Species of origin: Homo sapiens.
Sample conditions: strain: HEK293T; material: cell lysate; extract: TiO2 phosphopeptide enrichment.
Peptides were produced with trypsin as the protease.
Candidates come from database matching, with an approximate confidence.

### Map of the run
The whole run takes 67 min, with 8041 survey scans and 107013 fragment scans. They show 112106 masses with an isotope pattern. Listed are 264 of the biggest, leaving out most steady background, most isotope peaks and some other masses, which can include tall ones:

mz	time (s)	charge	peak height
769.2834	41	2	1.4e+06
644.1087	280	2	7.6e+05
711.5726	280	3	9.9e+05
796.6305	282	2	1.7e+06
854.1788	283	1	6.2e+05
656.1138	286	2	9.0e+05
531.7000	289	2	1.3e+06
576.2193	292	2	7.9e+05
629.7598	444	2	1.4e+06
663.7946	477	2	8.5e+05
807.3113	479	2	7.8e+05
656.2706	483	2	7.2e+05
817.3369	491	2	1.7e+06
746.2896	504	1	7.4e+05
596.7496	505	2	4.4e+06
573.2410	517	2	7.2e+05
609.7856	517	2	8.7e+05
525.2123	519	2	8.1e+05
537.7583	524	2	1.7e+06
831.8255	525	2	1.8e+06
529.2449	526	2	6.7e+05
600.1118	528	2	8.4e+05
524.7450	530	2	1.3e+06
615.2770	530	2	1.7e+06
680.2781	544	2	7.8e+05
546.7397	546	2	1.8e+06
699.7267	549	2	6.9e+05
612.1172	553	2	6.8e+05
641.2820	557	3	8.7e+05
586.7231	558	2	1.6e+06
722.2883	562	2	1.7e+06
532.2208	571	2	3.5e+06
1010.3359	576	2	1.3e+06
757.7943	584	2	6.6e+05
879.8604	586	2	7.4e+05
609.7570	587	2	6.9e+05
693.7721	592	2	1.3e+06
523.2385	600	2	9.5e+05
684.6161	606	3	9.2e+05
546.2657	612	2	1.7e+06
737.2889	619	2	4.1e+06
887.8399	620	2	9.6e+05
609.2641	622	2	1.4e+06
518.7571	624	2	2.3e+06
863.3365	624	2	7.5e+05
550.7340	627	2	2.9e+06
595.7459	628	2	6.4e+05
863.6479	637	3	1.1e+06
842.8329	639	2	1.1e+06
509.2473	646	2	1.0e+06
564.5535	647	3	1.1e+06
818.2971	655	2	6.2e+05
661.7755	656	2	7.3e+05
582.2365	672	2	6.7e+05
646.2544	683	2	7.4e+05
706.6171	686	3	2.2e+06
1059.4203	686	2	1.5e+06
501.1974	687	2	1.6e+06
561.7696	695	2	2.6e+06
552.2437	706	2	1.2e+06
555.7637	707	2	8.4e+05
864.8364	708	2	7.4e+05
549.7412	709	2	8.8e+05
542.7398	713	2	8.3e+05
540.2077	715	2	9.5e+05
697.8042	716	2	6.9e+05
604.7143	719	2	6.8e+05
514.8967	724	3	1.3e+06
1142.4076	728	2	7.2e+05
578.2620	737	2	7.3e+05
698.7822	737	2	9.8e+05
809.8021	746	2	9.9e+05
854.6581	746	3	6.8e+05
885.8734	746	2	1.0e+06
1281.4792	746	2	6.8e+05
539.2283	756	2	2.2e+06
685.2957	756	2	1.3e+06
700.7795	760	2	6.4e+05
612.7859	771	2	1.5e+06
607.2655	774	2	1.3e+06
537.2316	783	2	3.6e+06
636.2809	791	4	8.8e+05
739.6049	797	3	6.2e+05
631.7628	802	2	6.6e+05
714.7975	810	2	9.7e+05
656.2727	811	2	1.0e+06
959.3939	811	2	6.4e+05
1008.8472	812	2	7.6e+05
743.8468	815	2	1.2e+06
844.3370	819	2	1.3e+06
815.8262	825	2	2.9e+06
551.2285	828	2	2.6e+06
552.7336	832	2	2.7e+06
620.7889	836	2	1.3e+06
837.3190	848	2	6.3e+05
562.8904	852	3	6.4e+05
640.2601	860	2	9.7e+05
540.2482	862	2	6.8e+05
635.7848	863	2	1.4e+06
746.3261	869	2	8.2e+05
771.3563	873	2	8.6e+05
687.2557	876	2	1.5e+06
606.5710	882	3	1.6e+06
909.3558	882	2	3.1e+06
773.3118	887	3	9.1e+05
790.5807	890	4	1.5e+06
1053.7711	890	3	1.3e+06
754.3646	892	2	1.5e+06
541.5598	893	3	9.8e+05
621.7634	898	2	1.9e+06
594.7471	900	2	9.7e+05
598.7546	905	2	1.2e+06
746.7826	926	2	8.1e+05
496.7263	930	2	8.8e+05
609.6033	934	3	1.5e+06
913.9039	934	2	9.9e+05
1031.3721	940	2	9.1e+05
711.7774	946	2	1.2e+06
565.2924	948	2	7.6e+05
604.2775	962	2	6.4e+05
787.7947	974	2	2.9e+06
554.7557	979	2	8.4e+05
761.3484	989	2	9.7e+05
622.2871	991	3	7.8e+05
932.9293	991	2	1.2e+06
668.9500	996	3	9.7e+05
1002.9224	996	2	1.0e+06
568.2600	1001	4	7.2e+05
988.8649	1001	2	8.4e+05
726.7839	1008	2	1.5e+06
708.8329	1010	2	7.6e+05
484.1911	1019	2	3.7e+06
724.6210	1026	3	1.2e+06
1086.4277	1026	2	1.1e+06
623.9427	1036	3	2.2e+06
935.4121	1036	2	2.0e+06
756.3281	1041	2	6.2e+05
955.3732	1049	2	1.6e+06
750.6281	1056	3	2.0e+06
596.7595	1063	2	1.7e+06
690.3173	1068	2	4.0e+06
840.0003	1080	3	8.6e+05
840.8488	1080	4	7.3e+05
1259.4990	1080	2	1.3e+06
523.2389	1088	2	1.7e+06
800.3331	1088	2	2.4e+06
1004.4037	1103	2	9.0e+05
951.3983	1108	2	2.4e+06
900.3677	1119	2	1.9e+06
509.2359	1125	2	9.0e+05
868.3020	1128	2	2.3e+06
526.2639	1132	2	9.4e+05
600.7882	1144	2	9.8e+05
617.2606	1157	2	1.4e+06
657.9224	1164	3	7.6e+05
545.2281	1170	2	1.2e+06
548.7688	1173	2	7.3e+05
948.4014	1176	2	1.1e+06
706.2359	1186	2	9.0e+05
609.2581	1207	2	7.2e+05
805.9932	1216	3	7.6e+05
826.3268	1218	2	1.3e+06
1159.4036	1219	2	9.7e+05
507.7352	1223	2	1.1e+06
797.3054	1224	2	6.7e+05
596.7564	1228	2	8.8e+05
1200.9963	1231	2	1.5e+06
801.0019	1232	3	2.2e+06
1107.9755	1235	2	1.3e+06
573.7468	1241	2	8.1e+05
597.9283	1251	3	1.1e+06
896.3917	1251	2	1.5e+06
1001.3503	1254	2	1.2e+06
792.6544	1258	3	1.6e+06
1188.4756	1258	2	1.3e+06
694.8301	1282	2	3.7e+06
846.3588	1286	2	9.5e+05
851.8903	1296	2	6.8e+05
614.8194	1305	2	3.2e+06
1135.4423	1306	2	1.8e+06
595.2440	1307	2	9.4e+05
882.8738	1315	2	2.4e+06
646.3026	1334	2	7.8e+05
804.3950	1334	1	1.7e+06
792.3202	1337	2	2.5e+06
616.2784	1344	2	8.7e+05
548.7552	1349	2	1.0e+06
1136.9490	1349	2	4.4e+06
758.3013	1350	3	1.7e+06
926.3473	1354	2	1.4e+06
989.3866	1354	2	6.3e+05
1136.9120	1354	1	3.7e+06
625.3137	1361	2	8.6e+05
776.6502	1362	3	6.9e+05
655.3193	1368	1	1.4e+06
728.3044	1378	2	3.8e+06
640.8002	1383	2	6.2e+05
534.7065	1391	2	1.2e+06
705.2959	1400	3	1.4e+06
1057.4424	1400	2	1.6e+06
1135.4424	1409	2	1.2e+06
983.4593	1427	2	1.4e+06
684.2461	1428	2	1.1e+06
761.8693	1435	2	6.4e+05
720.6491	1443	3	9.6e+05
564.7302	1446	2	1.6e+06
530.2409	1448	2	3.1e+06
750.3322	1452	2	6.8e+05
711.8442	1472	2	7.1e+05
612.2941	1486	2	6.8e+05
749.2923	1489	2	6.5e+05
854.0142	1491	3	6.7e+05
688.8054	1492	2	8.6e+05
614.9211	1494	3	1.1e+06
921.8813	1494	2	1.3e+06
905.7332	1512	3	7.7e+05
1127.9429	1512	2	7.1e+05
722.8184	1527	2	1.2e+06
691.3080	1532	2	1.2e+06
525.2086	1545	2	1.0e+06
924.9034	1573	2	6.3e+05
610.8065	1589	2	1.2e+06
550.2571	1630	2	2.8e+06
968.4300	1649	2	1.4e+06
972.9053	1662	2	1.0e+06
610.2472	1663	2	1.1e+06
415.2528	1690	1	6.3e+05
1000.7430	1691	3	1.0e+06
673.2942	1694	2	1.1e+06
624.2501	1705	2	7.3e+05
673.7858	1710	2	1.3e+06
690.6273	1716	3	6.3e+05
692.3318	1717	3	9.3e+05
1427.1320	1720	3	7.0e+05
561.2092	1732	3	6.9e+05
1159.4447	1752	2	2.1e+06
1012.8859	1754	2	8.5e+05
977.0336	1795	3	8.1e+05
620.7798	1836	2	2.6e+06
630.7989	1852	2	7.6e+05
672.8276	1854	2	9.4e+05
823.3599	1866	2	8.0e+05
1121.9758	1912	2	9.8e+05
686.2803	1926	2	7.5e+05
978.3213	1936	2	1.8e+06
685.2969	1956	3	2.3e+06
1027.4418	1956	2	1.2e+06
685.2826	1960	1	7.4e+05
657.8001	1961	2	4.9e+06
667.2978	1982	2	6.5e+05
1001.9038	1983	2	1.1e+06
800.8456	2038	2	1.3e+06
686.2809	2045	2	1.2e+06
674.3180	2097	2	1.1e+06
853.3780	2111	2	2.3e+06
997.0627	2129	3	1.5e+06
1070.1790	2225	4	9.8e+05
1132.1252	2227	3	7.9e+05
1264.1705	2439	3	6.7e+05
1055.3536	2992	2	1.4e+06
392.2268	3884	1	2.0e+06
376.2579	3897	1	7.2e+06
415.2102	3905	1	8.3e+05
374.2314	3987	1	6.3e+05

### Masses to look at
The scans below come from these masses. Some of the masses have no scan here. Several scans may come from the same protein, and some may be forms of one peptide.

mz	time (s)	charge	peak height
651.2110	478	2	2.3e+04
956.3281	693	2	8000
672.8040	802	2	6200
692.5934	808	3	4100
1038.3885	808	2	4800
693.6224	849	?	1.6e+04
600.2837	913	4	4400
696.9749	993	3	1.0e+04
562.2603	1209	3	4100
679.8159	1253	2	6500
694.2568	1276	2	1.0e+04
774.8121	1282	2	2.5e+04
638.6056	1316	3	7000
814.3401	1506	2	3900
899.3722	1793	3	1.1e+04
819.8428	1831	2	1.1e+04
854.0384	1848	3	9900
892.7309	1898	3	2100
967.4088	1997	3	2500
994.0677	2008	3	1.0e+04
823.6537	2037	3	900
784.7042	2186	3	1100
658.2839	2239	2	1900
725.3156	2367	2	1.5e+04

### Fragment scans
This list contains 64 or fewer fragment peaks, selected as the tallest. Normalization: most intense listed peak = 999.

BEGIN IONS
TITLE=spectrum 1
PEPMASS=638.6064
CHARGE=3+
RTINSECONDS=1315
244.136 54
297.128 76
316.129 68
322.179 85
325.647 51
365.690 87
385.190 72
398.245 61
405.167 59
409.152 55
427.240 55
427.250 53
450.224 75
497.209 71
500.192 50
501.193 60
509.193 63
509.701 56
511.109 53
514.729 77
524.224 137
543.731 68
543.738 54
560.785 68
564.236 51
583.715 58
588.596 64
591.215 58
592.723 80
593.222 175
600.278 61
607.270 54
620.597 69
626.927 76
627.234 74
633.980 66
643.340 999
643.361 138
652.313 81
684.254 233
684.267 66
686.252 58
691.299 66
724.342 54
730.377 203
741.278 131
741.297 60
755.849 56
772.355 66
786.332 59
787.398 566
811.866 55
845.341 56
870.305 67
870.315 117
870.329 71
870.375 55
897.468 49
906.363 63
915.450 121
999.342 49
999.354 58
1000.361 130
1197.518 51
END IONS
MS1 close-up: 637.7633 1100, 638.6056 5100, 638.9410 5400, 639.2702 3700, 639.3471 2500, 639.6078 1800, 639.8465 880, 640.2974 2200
Leading candidate: RS[Phospho]SLC[Carbamidomethyl]GEEQGSPEELR - 50%; else RSS[Phospho]LC[Carbamidomethyl]GEEQGSPEELR - 45%
Source protein: Kinesin-like protein KIF7 (KIF7, Q2M1P5)
Fragment ions (top candidate): y5++ (322.179), y6++ (365.690), y7-H2O++ (385.190), b8++ (500.192), b4+ (524.224), b10-H3PO4++ (543.738), b10-H2O++ (583.715), b10++ (592.723), y11-NH3++ (607.270), b11-H2O++ (627.234), y5+ (643.340), b5+ (684.254), y6+ (730.377), b6+ (741.278), b7-H3PO4+ (772.355), y7+ (787.398), b7+ (870.315), y8+ (915.450), b8+ (999.354)

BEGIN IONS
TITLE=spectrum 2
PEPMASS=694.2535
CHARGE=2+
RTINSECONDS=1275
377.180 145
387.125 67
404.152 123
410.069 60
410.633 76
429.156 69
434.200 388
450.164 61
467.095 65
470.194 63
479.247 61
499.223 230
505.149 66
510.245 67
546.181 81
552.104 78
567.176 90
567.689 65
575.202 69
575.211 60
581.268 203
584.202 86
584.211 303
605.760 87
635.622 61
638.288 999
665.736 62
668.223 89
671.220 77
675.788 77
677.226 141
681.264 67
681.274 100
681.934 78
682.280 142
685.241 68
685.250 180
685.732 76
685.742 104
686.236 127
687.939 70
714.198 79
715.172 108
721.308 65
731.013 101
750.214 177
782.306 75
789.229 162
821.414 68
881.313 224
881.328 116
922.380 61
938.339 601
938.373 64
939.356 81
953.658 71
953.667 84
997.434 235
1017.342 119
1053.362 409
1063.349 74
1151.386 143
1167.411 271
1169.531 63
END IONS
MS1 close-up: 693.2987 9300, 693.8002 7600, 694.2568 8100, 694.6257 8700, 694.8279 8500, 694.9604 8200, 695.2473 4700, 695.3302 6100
Leading candidate: GYNDGY[Phospho]GFGSDR - 99%
Source protein: Heterogeneous nuclear ribonucleoprotein H (HNRNPH1, P31943) (or a close relative)
Fragment ions: y3+ (377.180), y4+ (434.200), b4+ (450.164), int GY[Phospho]GF (505.149), y10-H2O++ (575.202), y5+ (581.268), y10++ (584.211), y6+ (638.288), y11++ (665.736), prec-H2O++ (685.250), prec-NH3++ (685.742), b6+ (750.214), b7-H2O+ (789.229), y7+ (881.313), y8+ (938.339), y9+ (1053.362), y10+ (1167.411)

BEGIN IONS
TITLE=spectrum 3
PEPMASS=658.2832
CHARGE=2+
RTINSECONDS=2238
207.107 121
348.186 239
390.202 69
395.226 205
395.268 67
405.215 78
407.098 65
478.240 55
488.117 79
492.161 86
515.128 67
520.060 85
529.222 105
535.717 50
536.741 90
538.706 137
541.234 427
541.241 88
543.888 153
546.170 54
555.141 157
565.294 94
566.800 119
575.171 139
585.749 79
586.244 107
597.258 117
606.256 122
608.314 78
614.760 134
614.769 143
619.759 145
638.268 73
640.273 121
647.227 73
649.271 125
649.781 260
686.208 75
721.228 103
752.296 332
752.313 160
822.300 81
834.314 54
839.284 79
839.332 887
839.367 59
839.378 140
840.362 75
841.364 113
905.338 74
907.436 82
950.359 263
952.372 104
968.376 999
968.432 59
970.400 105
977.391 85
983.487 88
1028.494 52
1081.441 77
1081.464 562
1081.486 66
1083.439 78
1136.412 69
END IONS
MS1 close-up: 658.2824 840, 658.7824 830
Leading candidate: SFLESNY[Phospho]FTK - 99%
Source protein: Zinc finger C3H1 domain-containing protein (ZFC3H1, O60293)
Fragment ions: b3+ (348.186), int FLE (390.202), y3+ (395.226), y8++ (541.234), y9-NH3++ (606.256), y9++ (614.769), y4+ (638.268), prec-H2O++ (649.271), prec-NH3++ (649.781), y5+ (752.296), y6-NH3+ (822.300), y6+ (839.332), y7-H2O+ (950.359), y7+ (968.376), y8+ (1081.464)

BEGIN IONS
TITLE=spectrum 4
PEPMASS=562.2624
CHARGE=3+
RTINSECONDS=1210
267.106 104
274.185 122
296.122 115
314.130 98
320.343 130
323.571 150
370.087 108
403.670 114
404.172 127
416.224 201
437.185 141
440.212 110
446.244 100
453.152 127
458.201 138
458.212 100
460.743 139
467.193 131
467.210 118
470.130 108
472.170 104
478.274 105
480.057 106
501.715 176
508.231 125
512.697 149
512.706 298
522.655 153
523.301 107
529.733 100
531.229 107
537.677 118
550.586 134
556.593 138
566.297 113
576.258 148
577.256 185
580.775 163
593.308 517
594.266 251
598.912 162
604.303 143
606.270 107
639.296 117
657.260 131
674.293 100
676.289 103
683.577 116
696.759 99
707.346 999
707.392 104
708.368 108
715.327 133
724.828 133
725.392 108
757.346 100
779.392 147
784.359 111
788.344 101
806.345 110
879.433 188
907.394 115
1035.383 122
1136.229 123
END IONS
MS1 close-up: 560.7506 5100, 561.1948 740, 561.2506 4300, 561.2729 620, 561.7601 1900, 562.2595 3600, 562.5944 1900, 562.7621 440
Leading candidate: HTGPNSPDTANDGFVR - 90%
Source protein: Heterogeneous nuclear ribonucleoprotein H (HNRNPH1, P31943) (or a close relative)
Fragment ions: y2+ (274.185), b8++ (403.670), y8++ (440.212), y4+ (478.274), prec-NH3+++ (556.593), b6-H2O+ (576.258), y11-H2O++ (580.775), y5+ (593.308), b6+ (594.266), b7-NH3+ (674.293), y6+ (707.346), y14-NH3++ (715.327), b8-H2O+ (788.344), b8+ (806.345), y8+ (879.433), b9+ (907.394)

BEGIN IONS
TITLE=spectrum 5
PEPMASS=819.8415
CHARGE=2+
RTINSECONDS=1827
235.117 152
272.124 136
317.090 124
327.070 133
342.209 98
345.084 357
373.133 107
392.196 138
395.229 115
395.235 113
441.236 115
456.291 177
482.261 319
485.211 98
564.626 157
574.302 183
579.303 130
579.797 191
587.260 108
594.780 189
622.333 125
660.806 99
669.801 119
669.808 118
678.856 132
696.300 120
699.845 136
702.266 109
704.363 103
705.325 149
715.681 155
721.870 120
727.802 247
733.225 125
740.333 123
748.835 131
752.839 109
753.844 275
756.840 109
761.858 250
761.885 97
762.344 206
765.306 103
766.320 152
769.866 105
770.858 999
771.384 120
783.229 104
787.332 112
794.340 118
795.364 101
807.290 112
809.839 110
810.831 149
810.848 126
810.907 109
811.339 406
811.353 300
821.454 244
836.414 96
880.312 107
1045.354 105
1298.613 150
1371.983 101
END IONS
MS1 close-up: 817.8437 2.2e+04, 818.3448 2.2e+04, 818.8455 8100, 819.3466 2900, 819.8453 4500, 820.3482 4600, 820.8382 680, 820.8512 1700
Leading candidate: S[Phospho]PTSPTS[Phospho]PHMPALR - 20%; else SPTS[Phospho]PTS[Phospho]PHMPALR - 10%; else SPT[Phospho]SPTS[Phospho]PHMPALR - 10%; else S[Phospho]PTS[Phospho]PTSPHMPALR - 5%
Source protein: Transcription factor SOX-5 (SOX5, P35711), if the peptide is right
Fragment ions (top candidate): y3-NH3+ (342.209), y4+ (456.291), prec-H3PO4++ (770.858), prec-H2O++ (810.831), prec-NH3++ (811.339), y7+ (821.454)

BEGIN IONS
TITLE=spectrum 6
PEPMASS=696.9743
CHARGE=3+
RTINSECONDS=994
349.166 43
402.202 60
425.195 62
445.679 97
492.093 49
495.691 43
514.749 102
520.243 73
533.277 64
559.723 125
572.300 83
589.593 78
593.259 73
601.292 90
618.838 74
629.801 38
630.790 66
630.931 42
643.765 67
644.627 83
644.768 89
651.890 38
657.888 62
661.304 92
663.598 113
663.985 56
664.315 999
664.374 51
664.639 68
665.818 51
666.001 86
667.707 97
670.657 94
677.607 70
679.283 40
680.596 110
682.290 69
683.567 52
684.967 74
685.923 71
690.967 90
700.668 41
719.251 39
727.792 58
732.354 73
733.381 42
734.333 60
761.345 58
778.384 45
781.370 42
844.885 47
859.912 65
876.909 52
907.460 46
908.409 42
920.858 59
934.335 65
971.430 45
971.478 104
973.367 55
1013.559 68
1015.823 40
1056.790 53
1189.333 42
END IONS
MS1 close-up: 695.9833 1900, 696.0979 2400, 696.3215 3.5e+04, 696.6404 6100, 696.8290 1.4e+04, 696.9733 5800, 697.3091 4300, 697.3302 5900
Leading candidate: TGSRPSS[Phospho]HGGGGPAAAEEEVR - 40%; else TGSRPS[Phospho]SHGGGGPAAAEEEVR - 35%; else TGS[Phospho]RPSSHGGGGPAAAEEEVR - 10%
Source protein: Diacylglycerol O-acyltransferase 1 (DGAT1, O75907)
Fragment ions (top candidate): b4+ (402.202), b9-H3PO4++ (425.195), b8++ (445.679), y10++ (514.749), b12++ (559.723), b14++ (643.765), y5+ (661.304), prec-H3PO4+++ (664.315), b16-H3PO4++ (665.818), b15++ (679.283), prec-H2O+++ (690.967), y6+ (732.354), y9+ (971.478)

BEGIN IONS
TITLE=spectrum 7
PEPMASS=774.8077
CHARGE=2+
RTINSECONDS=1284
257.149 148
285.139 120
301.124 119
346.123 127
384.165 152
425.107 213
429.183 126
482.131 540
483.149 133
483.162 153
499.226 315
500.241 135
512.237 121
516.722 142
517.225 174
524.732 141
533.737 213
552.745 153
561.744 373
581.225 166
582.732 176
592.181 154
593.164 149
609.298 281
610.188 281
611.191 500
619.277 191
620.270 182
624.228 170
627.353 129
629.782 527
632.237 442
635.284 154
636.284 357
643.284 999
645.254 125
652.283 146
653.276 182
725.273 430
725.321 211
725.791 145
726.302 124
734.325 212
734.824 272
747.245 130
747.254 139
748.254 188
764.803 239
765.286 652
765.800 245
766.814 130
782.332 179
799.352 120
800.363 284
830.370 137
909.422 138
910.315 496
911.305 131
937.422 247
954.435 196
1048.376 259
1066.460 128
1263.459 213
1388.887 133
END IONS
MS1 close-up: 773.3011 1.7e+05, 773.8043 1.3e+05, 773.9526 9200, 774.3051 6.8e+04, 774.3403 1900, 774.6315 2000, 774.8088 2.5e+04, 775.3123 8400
Leading candidate: no confident match

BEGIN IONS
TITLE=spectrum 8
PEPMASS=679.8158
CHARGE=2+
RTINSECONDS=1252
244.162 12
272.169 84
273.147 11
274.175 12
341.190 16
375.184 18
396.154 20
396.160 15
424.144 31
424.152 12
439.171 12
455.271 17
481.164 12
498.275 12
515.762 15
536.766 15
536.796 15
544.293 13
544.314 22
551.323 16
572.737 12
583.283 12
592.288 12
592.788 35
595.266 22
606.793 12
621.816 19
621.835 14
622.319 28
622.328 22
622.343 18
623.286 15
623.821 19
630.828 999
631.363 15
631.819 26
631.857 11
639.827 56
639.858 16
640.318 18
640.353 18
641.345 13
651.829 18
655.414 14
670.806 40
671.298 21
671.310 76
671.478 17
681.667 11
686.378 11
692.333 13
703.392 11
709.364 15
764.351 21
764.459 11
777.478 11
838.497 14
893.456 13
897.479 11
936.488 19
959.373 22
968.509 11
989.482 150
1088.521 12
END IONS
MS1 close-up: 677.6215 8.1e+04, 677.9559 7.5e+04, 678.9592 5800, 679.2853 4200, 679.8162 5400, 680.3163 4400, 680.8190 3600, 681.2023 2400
Leading candidate: no peptide assigned

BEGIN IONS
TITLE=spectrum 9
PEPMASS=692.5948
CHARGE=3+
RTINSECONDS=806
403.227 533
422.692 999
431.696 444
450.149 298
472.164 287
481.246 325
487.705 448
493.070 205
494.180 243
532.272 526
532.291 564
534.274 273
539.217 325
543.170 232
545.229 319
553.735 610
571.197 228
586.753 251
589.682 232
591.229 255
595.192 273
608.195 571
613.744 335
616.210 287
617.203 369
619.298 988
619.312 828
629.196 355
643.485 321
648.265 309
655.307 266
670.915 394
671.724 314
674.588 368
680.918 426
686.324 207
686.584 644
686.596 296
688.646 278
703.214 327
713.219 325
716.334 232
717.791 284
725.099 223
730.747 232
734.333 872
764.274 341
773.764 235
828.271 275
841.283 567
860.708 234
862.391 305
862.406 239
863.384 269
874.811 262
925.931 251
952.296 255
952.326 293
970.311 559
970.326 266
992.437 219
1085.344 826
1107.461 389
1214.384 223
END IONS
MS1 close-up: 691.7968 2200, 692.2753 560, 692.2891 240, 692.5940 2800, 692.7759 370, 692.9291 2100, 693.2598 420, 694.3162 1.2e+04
Leading candidate: RGDSES[Phospho]EEDEQDSEEVR - 90%; else RGDS[Phospho]ESEEDEQDSEEVR - 5%
Source protein: Splicing factor C9orf78 (C9orf78, Q9NZ63)
Fragment ions (top candidate): y3+ (403.227), y7-H2O++ (422.692), y7++ (431.696), y8-NH3++ (487.705), b9-H3PO4++ (494.180), y4+ (532.272), b9++ (543.170), b5+ (545.229), y9++ (553.735), y5+ (619.298), b11++ (671.724), prec-H2O+++ (686.596), y6-H2O+ (716.334), y6+ (734.333), b14-H2O++ (828.271), b7+ (841.283), y7+ (862.391), b8-H2O+ (952.296), b8+ (970.311), b9+ (1085.344), b10+ (1214.384)

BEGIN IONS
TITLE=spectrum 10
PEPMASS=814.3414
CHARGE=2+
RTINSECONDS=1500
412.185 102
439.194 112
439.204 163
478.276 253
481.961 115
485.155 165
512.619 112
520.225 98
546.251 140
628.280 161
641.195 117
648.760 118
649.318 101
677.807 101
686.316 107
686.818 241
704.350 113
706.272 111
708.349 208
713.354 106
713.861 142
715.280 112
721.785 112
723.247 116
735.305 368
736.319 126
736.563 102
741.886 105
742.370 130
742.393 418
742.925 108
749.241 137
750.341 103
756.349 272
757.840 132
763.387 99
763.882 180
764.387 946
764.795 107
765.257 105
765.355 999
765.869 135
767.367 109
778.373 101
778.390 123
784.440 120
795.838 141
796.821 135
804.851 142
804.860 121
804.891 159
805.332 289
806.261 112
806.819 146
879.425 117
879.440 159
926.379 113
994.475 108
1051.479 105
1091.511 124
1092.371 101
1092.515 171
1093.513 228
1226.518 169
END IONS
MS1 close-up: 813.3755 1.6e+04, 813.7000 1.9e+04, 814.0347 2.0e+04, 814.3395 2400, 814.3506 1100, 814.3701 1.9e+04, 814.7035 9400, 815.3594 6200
Relative to scan 4, the neutral mass is about 57.10 Da lighter. The peaks in common include scan 4's y4+ and y8+. Shifted by that mass: scan 4's b8+ to 749.241 (b7+ here).
Leading candidate: TGPNS[Phospho]PDTANDGFVR - 70%
Source protein: Heterogeneous nuclear ribonucleoprotein H (HNRNPH1, P31943) (or a close relative), if the peptide is right
Fragment ions: b5-H3PO4+ (439.194), y4+ (478.276), y10++ (546.251), y13-H3PO4++ (686.316), y13++ (735.305), b7+ (749.241), prec-H3PO4++ (765.355), y7+ (778.390), prec-H2O++ (805.332), y8+ (879.425), y9+ (994.475), y10+ (1091.511)

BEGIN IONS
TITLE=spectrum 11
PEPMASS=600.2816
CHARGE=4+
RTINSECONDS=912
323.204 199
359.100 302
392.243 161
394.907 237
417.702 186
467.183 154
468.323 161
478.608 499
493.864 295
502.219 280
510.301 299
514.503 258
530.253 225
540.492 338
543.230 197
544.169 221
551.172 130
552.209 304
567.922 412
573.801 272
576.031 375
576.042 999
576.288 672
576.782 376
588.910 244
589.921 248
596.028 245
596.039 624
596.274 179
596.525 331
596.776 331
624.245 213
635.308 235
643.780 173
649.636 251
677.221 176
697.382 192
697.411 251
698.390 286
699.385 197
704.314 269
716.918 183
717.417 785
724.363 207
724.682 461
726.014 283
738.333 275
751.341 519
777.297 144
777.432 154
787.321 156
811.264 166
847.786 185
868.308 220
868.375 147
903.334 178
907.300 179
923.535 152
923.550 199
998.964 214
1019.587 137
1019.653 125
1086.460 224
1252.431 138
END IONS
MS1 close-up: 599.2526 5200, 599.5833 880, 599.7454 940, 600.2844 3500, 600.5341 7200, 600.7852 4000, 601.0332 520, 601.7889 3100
Leading candidate: unidentified

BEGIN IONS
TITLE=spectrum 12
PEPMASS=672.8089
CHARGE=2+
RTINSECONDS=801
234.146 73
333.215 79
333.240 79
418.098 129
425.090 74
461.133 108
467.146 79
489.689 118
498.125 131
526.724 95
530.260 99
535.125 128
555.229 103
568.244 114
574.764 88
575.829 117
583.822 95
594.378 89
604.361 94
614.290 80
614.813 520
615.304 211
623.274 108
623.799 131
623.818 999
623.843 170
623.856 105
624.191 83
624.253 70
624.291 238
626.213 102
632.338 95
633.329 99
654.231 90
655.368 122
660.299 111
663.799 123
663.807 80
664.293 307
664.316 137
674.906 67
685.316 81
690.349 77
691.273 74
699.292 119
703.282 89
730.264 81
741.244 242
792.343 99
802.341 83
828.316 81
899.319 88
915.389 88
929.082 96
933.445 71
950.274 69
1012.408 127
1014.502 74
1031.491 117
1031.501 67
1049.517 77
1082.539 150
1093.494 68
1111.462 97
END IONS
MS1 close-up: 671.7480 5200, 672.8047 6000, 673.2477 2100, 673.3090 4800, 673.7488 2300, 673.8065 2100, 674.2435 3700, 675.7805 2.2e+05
Leading candidate: S[Phospho]QKLGDSESVSK - 40%
Source protein: Ras GTPase-activating-like protein IQGAP2 (IQGAP2, Q13576), if the peptide is right
Fragment ions: y2+ (234.146), y3+ (333.215), prec-H3PO4++ (623.818), prec-H2O++ (663.799), prec-NH3++ (664.293), b6-H2O+ (691.273), b9+ (1012.408), b10+ (1111.462)

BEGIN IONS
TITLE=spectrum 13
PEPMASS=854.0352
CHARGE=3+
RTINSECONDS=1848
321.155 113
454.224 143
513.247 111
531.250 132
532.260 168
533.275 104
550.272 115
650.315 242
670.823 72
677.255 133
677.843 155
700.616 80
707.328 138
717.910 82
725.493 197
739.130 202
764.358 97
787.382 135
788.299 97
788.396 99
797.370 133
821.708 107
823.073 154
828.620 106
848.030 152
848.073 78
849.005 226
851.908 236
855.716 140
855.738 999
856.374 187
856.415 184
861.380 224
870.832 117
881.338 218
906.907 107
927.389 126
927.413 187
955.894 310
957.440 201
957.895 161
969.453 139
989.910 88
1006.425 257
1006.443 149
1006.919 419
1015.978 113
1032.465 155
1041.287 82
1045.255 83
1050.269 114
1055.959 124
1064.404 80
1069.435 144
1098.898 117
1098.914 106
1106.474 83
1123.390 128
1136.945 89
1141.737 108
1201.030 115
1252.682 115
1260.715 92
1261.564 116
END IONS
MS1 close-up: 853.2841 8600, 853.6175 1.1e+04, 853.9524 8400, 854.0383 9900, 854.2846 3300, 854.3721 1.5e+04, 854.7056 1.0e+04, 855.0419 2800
Leading candidate: GSGFTVTGGTEELPEEEGGGGS[Phospho]GGRR - 55%
Source protein: Mediator of RNA polymerase II transcription subunit 12 (MED12, Q93074), if the peptide is right
Fragment ions: b6-H2O+ (531.250), b7+ (650.315), b8+ (707.328), b9+ (764.358), prec-H2O+++ (848.030), y19-H3PO4++ (906.907), y18++ (927.389), y19++ (955.894), y20-H3PO4++ (957.440), y20++ (1006.425), y20++ M+1 (1006.919), y21++ (1055.959), y22++ (1106.474)

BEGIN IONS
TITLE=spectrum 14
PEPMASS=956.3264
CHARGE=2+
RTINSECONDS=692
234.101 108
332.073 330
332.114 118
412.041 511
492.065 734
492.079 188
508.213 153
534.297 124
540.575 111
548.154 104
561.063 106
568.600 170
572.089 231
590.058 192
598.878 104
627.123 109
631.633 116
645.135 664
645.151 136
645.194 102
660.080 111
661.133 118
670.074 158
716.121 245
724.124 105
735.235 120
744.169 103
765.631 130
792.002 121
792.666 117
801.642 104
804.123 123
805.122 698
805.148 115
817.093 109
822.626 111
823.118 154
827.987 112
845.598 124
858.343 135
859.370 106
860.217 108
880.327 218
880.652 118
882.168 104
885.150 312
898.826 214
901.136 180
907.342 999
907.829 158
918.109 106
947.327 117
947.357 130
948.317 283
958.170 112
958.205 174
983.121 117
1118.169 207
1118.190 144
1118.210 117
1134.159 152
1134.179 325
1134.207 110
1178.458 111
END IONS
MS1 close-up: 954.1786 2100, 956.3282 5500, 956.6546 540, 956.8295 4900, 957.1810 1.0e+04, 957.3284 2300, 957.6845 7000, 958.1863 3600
Leading candidate: YVDEENS[Phospho]DGETS[Phospho]NHR - 25%; else Y[Phospho]VDEENSDGETS[Phospho]NHR - 15%; else YVDEENS[Phospho]DGET[Phospho]SNHR - 10%; else Y[Phospho]VDEENSDGET[Phospho]SNHR - 5%
Source protein: Protein KRI1 homolog (KRI1, Q8N9T8), if the peptide is right
Fragment ions (top candidate): y7+ (880.327), prec-H3PO4++ (907.342), prec-H2O++ (947.327)

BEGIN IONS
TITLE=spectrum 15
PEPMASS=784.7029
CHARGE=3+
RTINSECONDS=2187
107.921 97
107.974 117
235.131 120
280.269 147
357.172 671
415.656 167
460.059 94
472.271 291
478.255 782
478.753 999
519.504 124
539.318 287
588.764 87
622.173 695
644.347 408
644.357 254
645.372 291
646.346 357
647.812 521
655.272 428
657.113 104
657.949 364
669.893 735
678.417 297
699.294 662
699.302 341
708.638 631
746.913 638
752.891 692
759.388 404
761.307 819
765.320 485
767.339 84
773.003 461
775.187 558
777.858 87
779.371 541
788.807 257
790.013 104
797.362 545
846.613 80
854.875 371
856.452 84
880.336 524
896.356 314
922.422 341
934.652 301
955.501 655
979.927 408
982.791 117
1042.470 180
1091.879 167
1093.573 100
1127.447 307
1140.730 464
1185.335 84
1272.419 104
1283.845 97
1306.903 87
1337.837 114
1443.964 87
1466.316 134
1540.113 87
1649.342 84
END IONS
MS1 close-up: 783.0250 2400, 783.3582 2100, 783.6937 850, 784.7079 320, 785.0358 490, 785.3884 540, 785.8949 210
Leading candidate: T[Phospho]GLSIRSSQEEEPVDPQLMR - 25%; else TGLS[Phospho]IRSSQEEEPVDPQLMR - 15%; else TGLSIRSS[Phospho]QEEEPVDPQLMR - 10%; else TGLSIRS[Phospho]SQEEEPVDPQLMR - 5%
Source protein: Pre-B-cell leukemia transcription factor 2 (PBX2, P40425), if the peptide is right
Fragment ions (top candidate): y8++ (478.255), y5+ (644.357), b12++ (699.302), y6+ (759.388), y13++ (779.371), b14++ (797.362), b15++ (854.875), y8+ (955.501)

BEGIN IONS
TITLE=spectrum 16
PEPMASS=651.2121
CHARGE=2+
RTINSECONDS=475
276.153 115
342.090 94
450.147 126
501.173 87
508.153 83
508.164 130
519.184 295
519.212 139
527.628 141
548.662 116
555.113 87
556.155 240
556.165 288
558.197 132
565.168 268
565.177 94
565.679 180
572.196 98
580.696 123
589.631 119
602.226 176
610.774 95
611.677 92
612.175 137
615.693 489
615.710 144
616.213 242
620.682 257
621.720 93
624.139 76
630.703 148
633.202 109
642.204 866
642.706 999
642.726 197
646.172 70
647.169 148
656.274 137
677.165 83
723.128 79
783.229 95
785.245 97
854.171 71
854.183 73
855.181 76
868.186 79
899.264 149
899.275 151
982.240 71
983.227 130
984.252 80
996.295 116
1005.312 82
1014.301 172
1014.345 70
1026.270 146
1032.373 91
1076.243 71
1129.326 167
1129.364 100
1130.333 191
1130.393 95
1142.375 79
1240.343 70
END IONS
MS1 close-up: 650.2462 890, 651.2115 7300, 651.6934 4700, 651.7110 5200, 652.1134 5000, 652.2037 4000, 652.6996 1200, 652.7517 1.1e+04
Leading candidate: ATDDY[Phospho]HY[Phospho]EK - 99%
Source protein: Splicing factor C9orf78 (C9orf78, Q9NZ63)
Fragment ions: y2+ (276.153), y5++ (450.147), y3-H2O+ (501.173), y3+ (519.184), y7-H2O++ (556.165), y7++ (565.168), prec-H3PO4++ (602.226), y8++ (615.693), prec-H2O++ (642.204), prec-NH3++ (642.706), b5+ (646.172), b6+ (783.229), y5+ (899.275), y6-H2O+ (996.295), y6+ (1014.301), b7+ (1026.270), y7+ (1129.326), y7+ M+1 (1130.333)

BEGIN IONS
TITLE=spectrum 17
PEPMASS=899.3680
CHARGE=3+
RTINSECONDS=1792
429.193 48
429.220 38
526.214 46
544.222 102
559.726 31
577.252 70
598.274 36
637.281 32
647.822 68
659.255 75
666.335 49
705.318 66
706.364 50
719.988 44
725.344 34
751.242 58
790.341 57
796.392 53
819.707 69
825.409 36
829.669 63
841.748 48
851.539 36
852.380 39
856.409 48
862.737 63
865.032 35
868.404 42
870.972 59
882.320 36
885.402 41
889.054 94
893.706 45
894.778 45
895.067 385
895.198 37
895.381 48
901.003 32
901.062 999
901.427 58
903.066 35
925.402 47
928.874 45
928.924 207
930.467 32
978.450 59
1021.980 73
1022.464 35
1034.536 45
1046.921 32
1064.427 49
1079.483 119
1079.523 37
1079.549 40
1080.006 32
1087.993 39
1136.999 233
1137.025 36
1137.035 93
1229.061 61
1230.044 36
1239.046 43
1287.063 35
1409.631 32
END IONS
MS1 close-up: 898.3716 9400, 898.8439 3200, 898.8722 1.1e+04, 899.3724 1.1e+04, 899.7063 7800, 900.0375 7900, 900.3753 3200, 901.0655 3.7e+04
Leading candidate: [Gln->pyro-Glu]-QVQHEESTEGEADHSGY[Phospho]AGELGFR - 45%; else [Gln->pyro-Glu]-QVQHEESTEGEADHS[Phospho]GYAGELGFR - 10%
Source protein: Ubiquitin recognition factor in ER-associated degradation protein 1 (UFD1, Q92890), if the peptide is right
Fragment ions (top candidate): b9++ (526.214), y10-H2O++ (559.726), y11++ (637.281), prec-NH3+++ (893.706)

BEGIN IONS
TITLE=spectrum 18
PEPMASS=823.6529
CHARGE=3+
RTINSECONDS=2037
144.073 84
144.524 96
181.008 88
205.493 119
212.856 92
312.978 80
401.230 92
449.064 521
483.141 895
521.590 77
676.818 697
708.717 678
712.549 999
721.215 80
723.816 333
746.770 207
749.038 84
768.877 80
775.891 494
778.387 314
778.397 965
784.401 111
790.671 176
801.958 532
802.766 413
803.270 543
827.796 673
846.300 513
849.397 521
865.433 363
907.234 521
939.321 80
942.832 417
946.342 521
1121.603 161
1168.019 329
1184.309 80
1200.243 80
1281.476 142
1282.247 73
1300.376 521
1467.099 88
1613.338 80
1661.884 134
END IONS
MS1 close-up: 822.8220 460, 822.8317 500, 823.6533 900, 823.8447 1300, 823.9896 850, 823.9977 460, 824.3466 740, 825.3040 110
Leading candidate: KHSSDDY[Phospho]YY[Phospho]GDISSLESSQK - 25%; else KHSSDDYY[Phospho]Y[Phospho]GDISSLESSQK - 20%; else KHSSDDY[Phospho]Y[Phospho]YGDISSLESSQK - 15%
Source protein: HMG domain-containing protein 4 (HMGXB4, Q9UGU5), if the peptide is right
Fragment ions (top candidate): y7+ (778.397), b12++ (802.766), b12++ M+1 (803.270), b13++ (846.300), y8+ (865.433), b15++ (946.342)

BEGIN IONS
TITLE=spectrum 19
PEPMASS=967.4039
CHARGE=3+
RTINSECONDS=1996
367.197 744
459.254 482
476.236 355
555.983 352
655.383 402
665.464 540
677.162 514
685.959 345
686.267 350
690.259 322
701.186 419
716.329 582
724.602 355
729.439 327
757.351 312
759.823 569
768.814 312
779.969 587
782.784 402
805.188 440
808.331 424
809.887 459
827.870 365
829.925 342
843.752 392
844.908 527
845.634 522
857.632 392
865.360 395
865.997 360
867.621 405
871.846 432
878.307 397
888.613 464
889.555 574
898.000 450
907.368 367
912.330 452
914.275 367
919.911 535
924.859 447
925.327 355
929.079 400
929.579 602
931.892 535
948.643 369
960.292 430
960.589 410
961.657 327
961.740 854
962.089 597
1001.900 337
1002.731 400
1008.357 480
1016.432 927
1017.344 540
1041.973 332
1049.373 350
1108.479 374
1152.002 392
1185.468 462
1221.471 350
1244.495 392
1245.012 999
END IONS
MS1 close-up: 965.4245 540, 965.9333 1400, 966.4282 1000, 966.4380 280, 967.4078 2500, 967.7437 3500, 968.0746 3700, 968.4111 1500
Leading candidate: SHSESASPS[Phospho]ALSSSPNNLS[Phospho]PTGWSQPK - 25%; else SHSESASPSALS[Phospho]SSPNNLS[Phospho]PTGWSQPK - 5%
Source protein: RAF proto-oncogene serine/threonine-protein kinase (RAF1, P04049), if the peptide is right
Fragment ions (top candidate): y4+ (459.254), b7+ (686.267), prec-NH3+++ (961.740), b12+ (1221.471)

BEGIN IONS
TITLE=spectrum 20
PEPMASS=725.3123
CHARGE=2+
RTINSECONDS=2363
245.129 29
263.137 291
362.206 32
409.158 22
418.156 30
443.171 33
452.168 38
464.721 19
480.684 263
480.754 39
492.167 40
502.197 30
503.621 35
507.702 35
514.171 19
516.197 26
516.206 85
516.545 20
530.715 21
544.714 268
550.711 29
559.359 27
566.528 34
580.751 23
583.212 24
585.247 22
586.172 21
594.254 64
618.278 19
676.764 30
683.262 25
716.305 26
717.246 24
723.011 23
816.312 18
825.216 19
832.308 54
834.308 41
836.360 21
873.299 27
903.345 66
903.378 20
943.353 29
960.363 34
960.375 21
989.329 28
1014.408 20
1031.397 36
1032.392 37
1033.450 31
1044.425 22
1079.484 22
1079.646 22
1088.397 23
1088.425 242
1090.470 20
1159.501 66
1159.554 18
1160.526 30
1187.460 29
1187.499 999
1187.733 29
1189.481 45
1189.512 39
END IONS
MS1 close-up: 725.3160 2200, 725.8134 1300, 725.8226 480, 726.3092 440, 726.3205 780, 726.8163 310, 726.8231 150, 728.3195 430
Leading candidate: SDRGSHSHS[Phospho]RSR picked at isotope +1 - 80%
Fragment ions: y2-NH3+ (245.129), b9++ (516.197), b10-H2O++ (585.247), b10++ (594.254), prec-NH3++ (716.305), b9+ (1031.397), b9+ M+1 (1032.392), y8+ (1033.450), y9+ (1090.470), b10+ (1187.499)

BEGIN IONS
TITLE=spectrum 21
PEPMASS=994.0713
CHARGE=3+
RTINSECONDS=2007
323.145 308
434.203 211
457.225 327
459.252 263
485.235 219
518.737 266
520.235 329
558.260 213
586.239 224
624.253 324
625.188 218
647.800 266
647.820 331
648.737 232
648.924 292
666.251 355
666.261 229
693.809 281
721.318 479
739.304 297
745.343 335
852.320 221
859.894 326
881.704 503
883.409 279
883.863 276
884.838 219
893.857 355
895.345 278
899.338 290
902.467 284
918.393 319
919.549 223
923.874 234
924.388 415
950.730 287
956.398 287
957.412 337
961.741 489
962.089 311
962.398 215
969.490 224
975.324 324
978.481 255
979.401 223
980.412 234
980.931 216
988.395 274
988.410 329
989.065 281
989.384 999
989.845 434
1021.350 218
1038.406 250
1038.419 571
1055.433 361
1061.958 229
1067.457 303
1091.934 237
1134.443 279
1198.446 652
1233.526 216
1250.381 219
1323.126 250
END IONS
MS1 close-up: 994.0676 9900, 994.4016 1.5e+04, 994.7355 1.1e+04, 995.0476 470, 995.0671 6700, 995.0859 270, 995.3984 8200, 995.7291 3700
Leading candidate: S[Phospho]HSESASPSALSSS[Phospho]PNNLS[Phospho]PTGWSQPK - 30%; else SHSESAS[Phospho]PSALSSS[Phospho]PNNLSPT[Phospho]GWSQPK - 10%; else S[Phospho]HSESASPSALSSS[Phospho]PNNLSPT[Phospho]GWSQPK - 5%
Source protein: RAF proto-oncogene serine/threonine-protein kinase (RAF1, P04049), if the peptide is right
Fragment ions (top candidate): y4+ (459.252), y9-H3PO4++ (485.235), b11-H3PO4++ (518.737), y11++ (647.800), y16++ (923.874), y9-H3PO4+ (969.490), y17++ (980.412), prec-NH3+++ (988.395), b10+ (1021.350), y9+ (1067.457), b11+ (1134.443)

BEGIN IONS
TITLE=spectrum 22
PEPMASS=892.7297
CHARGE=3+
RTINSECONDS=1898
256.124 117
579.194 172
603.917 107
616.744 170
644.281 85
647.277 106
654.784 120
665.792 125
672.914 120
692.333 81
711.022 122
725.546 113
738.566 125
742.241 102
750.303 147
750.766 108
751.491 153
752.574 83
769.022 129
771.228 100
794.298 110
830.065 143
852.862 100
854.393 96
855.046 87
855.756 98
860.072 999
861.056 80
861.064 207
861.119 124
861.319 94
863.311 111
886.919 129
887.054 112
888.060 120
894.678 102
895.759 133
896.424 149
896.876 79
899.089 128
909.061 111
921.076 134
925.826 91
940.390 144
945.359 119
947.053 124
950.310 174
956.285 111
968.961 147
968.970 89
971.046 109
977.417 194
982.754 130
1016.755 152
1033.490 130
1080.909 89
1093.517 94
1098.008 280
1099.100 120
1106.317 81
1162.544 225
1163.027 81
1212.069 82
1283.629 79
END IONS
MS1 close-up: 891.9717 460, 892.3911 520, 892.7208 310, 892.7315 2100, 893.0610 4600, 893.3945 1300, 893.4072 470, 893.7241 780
Leading candidate: S[Phospho]SVQEEC[Carbamidomethyl]VSTISSSKDEDPLAATR - 35%; else SS[Phospho]VQEEC[Carbamidomethyl]VSTISSSKDEDPLAATR - 25%
Source protein: tRNA methyltransferase 10 homolog C (TRMT10C, Q7L0Y3), if the peptide is right
Fragment ions (top candidate): b3-H3PO4+ (256.124), prec-H3PO4+++ (860.072), prec-NH3+++ (887.054), y18++ (968.970), y19++ (1033.490), y20++ (1098.008)

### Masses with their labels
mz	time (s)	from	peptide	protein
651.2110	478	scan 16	ATDDY[Phospho]HY[Phospho]EK	C9orf78
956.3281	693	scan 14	YVDEENS[Phospho]DGETS[Phospho]NHR (only a guess)	KRI1, if the peptide is right
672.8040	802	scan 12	S[Phospho]QKLGDSESVSK (only a guess)	IQGAP2, if the peptide is right
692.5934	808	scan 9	RGDSES[Phospho]EEDEQDSEEVR (site uncertain)	C9orf78
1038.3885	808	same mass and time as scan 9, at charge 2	RGDSES[Phospho]EEDEQDSEEVR (site uncertain)	C9orf78
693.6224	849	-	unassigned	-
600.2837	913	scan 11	unassigned	-
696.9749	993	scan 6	TGSRPSS[Phospho]HGGGGPAAAEEEVR (site uncertain)	DGAT1
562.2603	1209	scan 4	HTGPNSPDTANDGFVR	HNRNPH1 (or a close relative)
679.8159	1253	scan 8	unassigned	-
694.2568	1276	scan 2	GYNDGY[Phospho]GFGSDR	HNRNPH1 (or a close relative)
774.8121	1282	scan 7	unassigned	-
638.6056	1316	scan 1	RS[Phospho]SLC[Carbamidomethyl]GEEQGSPEELR (site uncertain)	KIF7
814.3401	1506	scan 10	TGPNS[Phospho]PDTANDGFVR (uncertain)	HNRNPH1 (or a close relative), if the peptide is right
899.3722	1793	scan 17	[Gln->pyro-Glu]-QVQHEESTEGEADHSGY[Phospho]AGELGFR (only a guess)	UFD1, if the peptide is right
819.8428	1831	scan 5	S[Phospho]PTSPTS[Phospho]PHMPALR (only a guess)	SOX5, if the peptide is right
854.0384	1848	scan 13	GSGFTVTGGTEELPEEEGGGGS[Phospho]GGRR (uncertain)	MED12, if the peptide is right
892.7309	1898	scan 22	S[Phospho]SVQEEC[Carbamidomethyl]VSTISSSKDEDPLAATR (only a guess)	TRMT10C, if the peptide is right
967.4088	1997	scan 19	SHSESASPS[Phospho]ALSSSPNNLS[Phospho]PTGWSQPK (only a guess)	RAF1, if the peptide is right
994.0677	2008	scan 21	S[Phospho]HSESASPSALSSS[Phospho]PNNLS[Phospho]PTGWSQPK (only a guess)	RAF1, if the peptide is right
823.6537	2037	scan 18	KHSSDDY[Phospho]YY[Phospho]GDISSLESSQK (only a guess)	HMGXB4, if the peptide is right
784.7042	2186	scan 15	T[Phospho]GLSIRSSQEEEPVDPQLMR (only a guess)	PBX2, if the peptide is right
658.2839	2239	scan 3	SFLESNY[Phospho]FTK	ZFC3H1
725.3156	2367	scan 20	SDRGSHSHS[Phospho]RSR picked at isotope +1 (uncertain)	-

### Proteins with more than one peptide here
- Scans 2 and 4: 2 peptides of Heterogeneous nuclear ribonucleoprotein H (HNRNPH1, P31943). These scans cover residues 99-114 and 248-259 of its 449 residues. Each could also come from a close relative. Scan 10 may belong here too.
- Scans 9 and 16: 2 peptides of Splicing factor C9orf78 (C9orf78, Q9NZ63). These scans cover residues 12-28 and 273-281 of its 289 residues.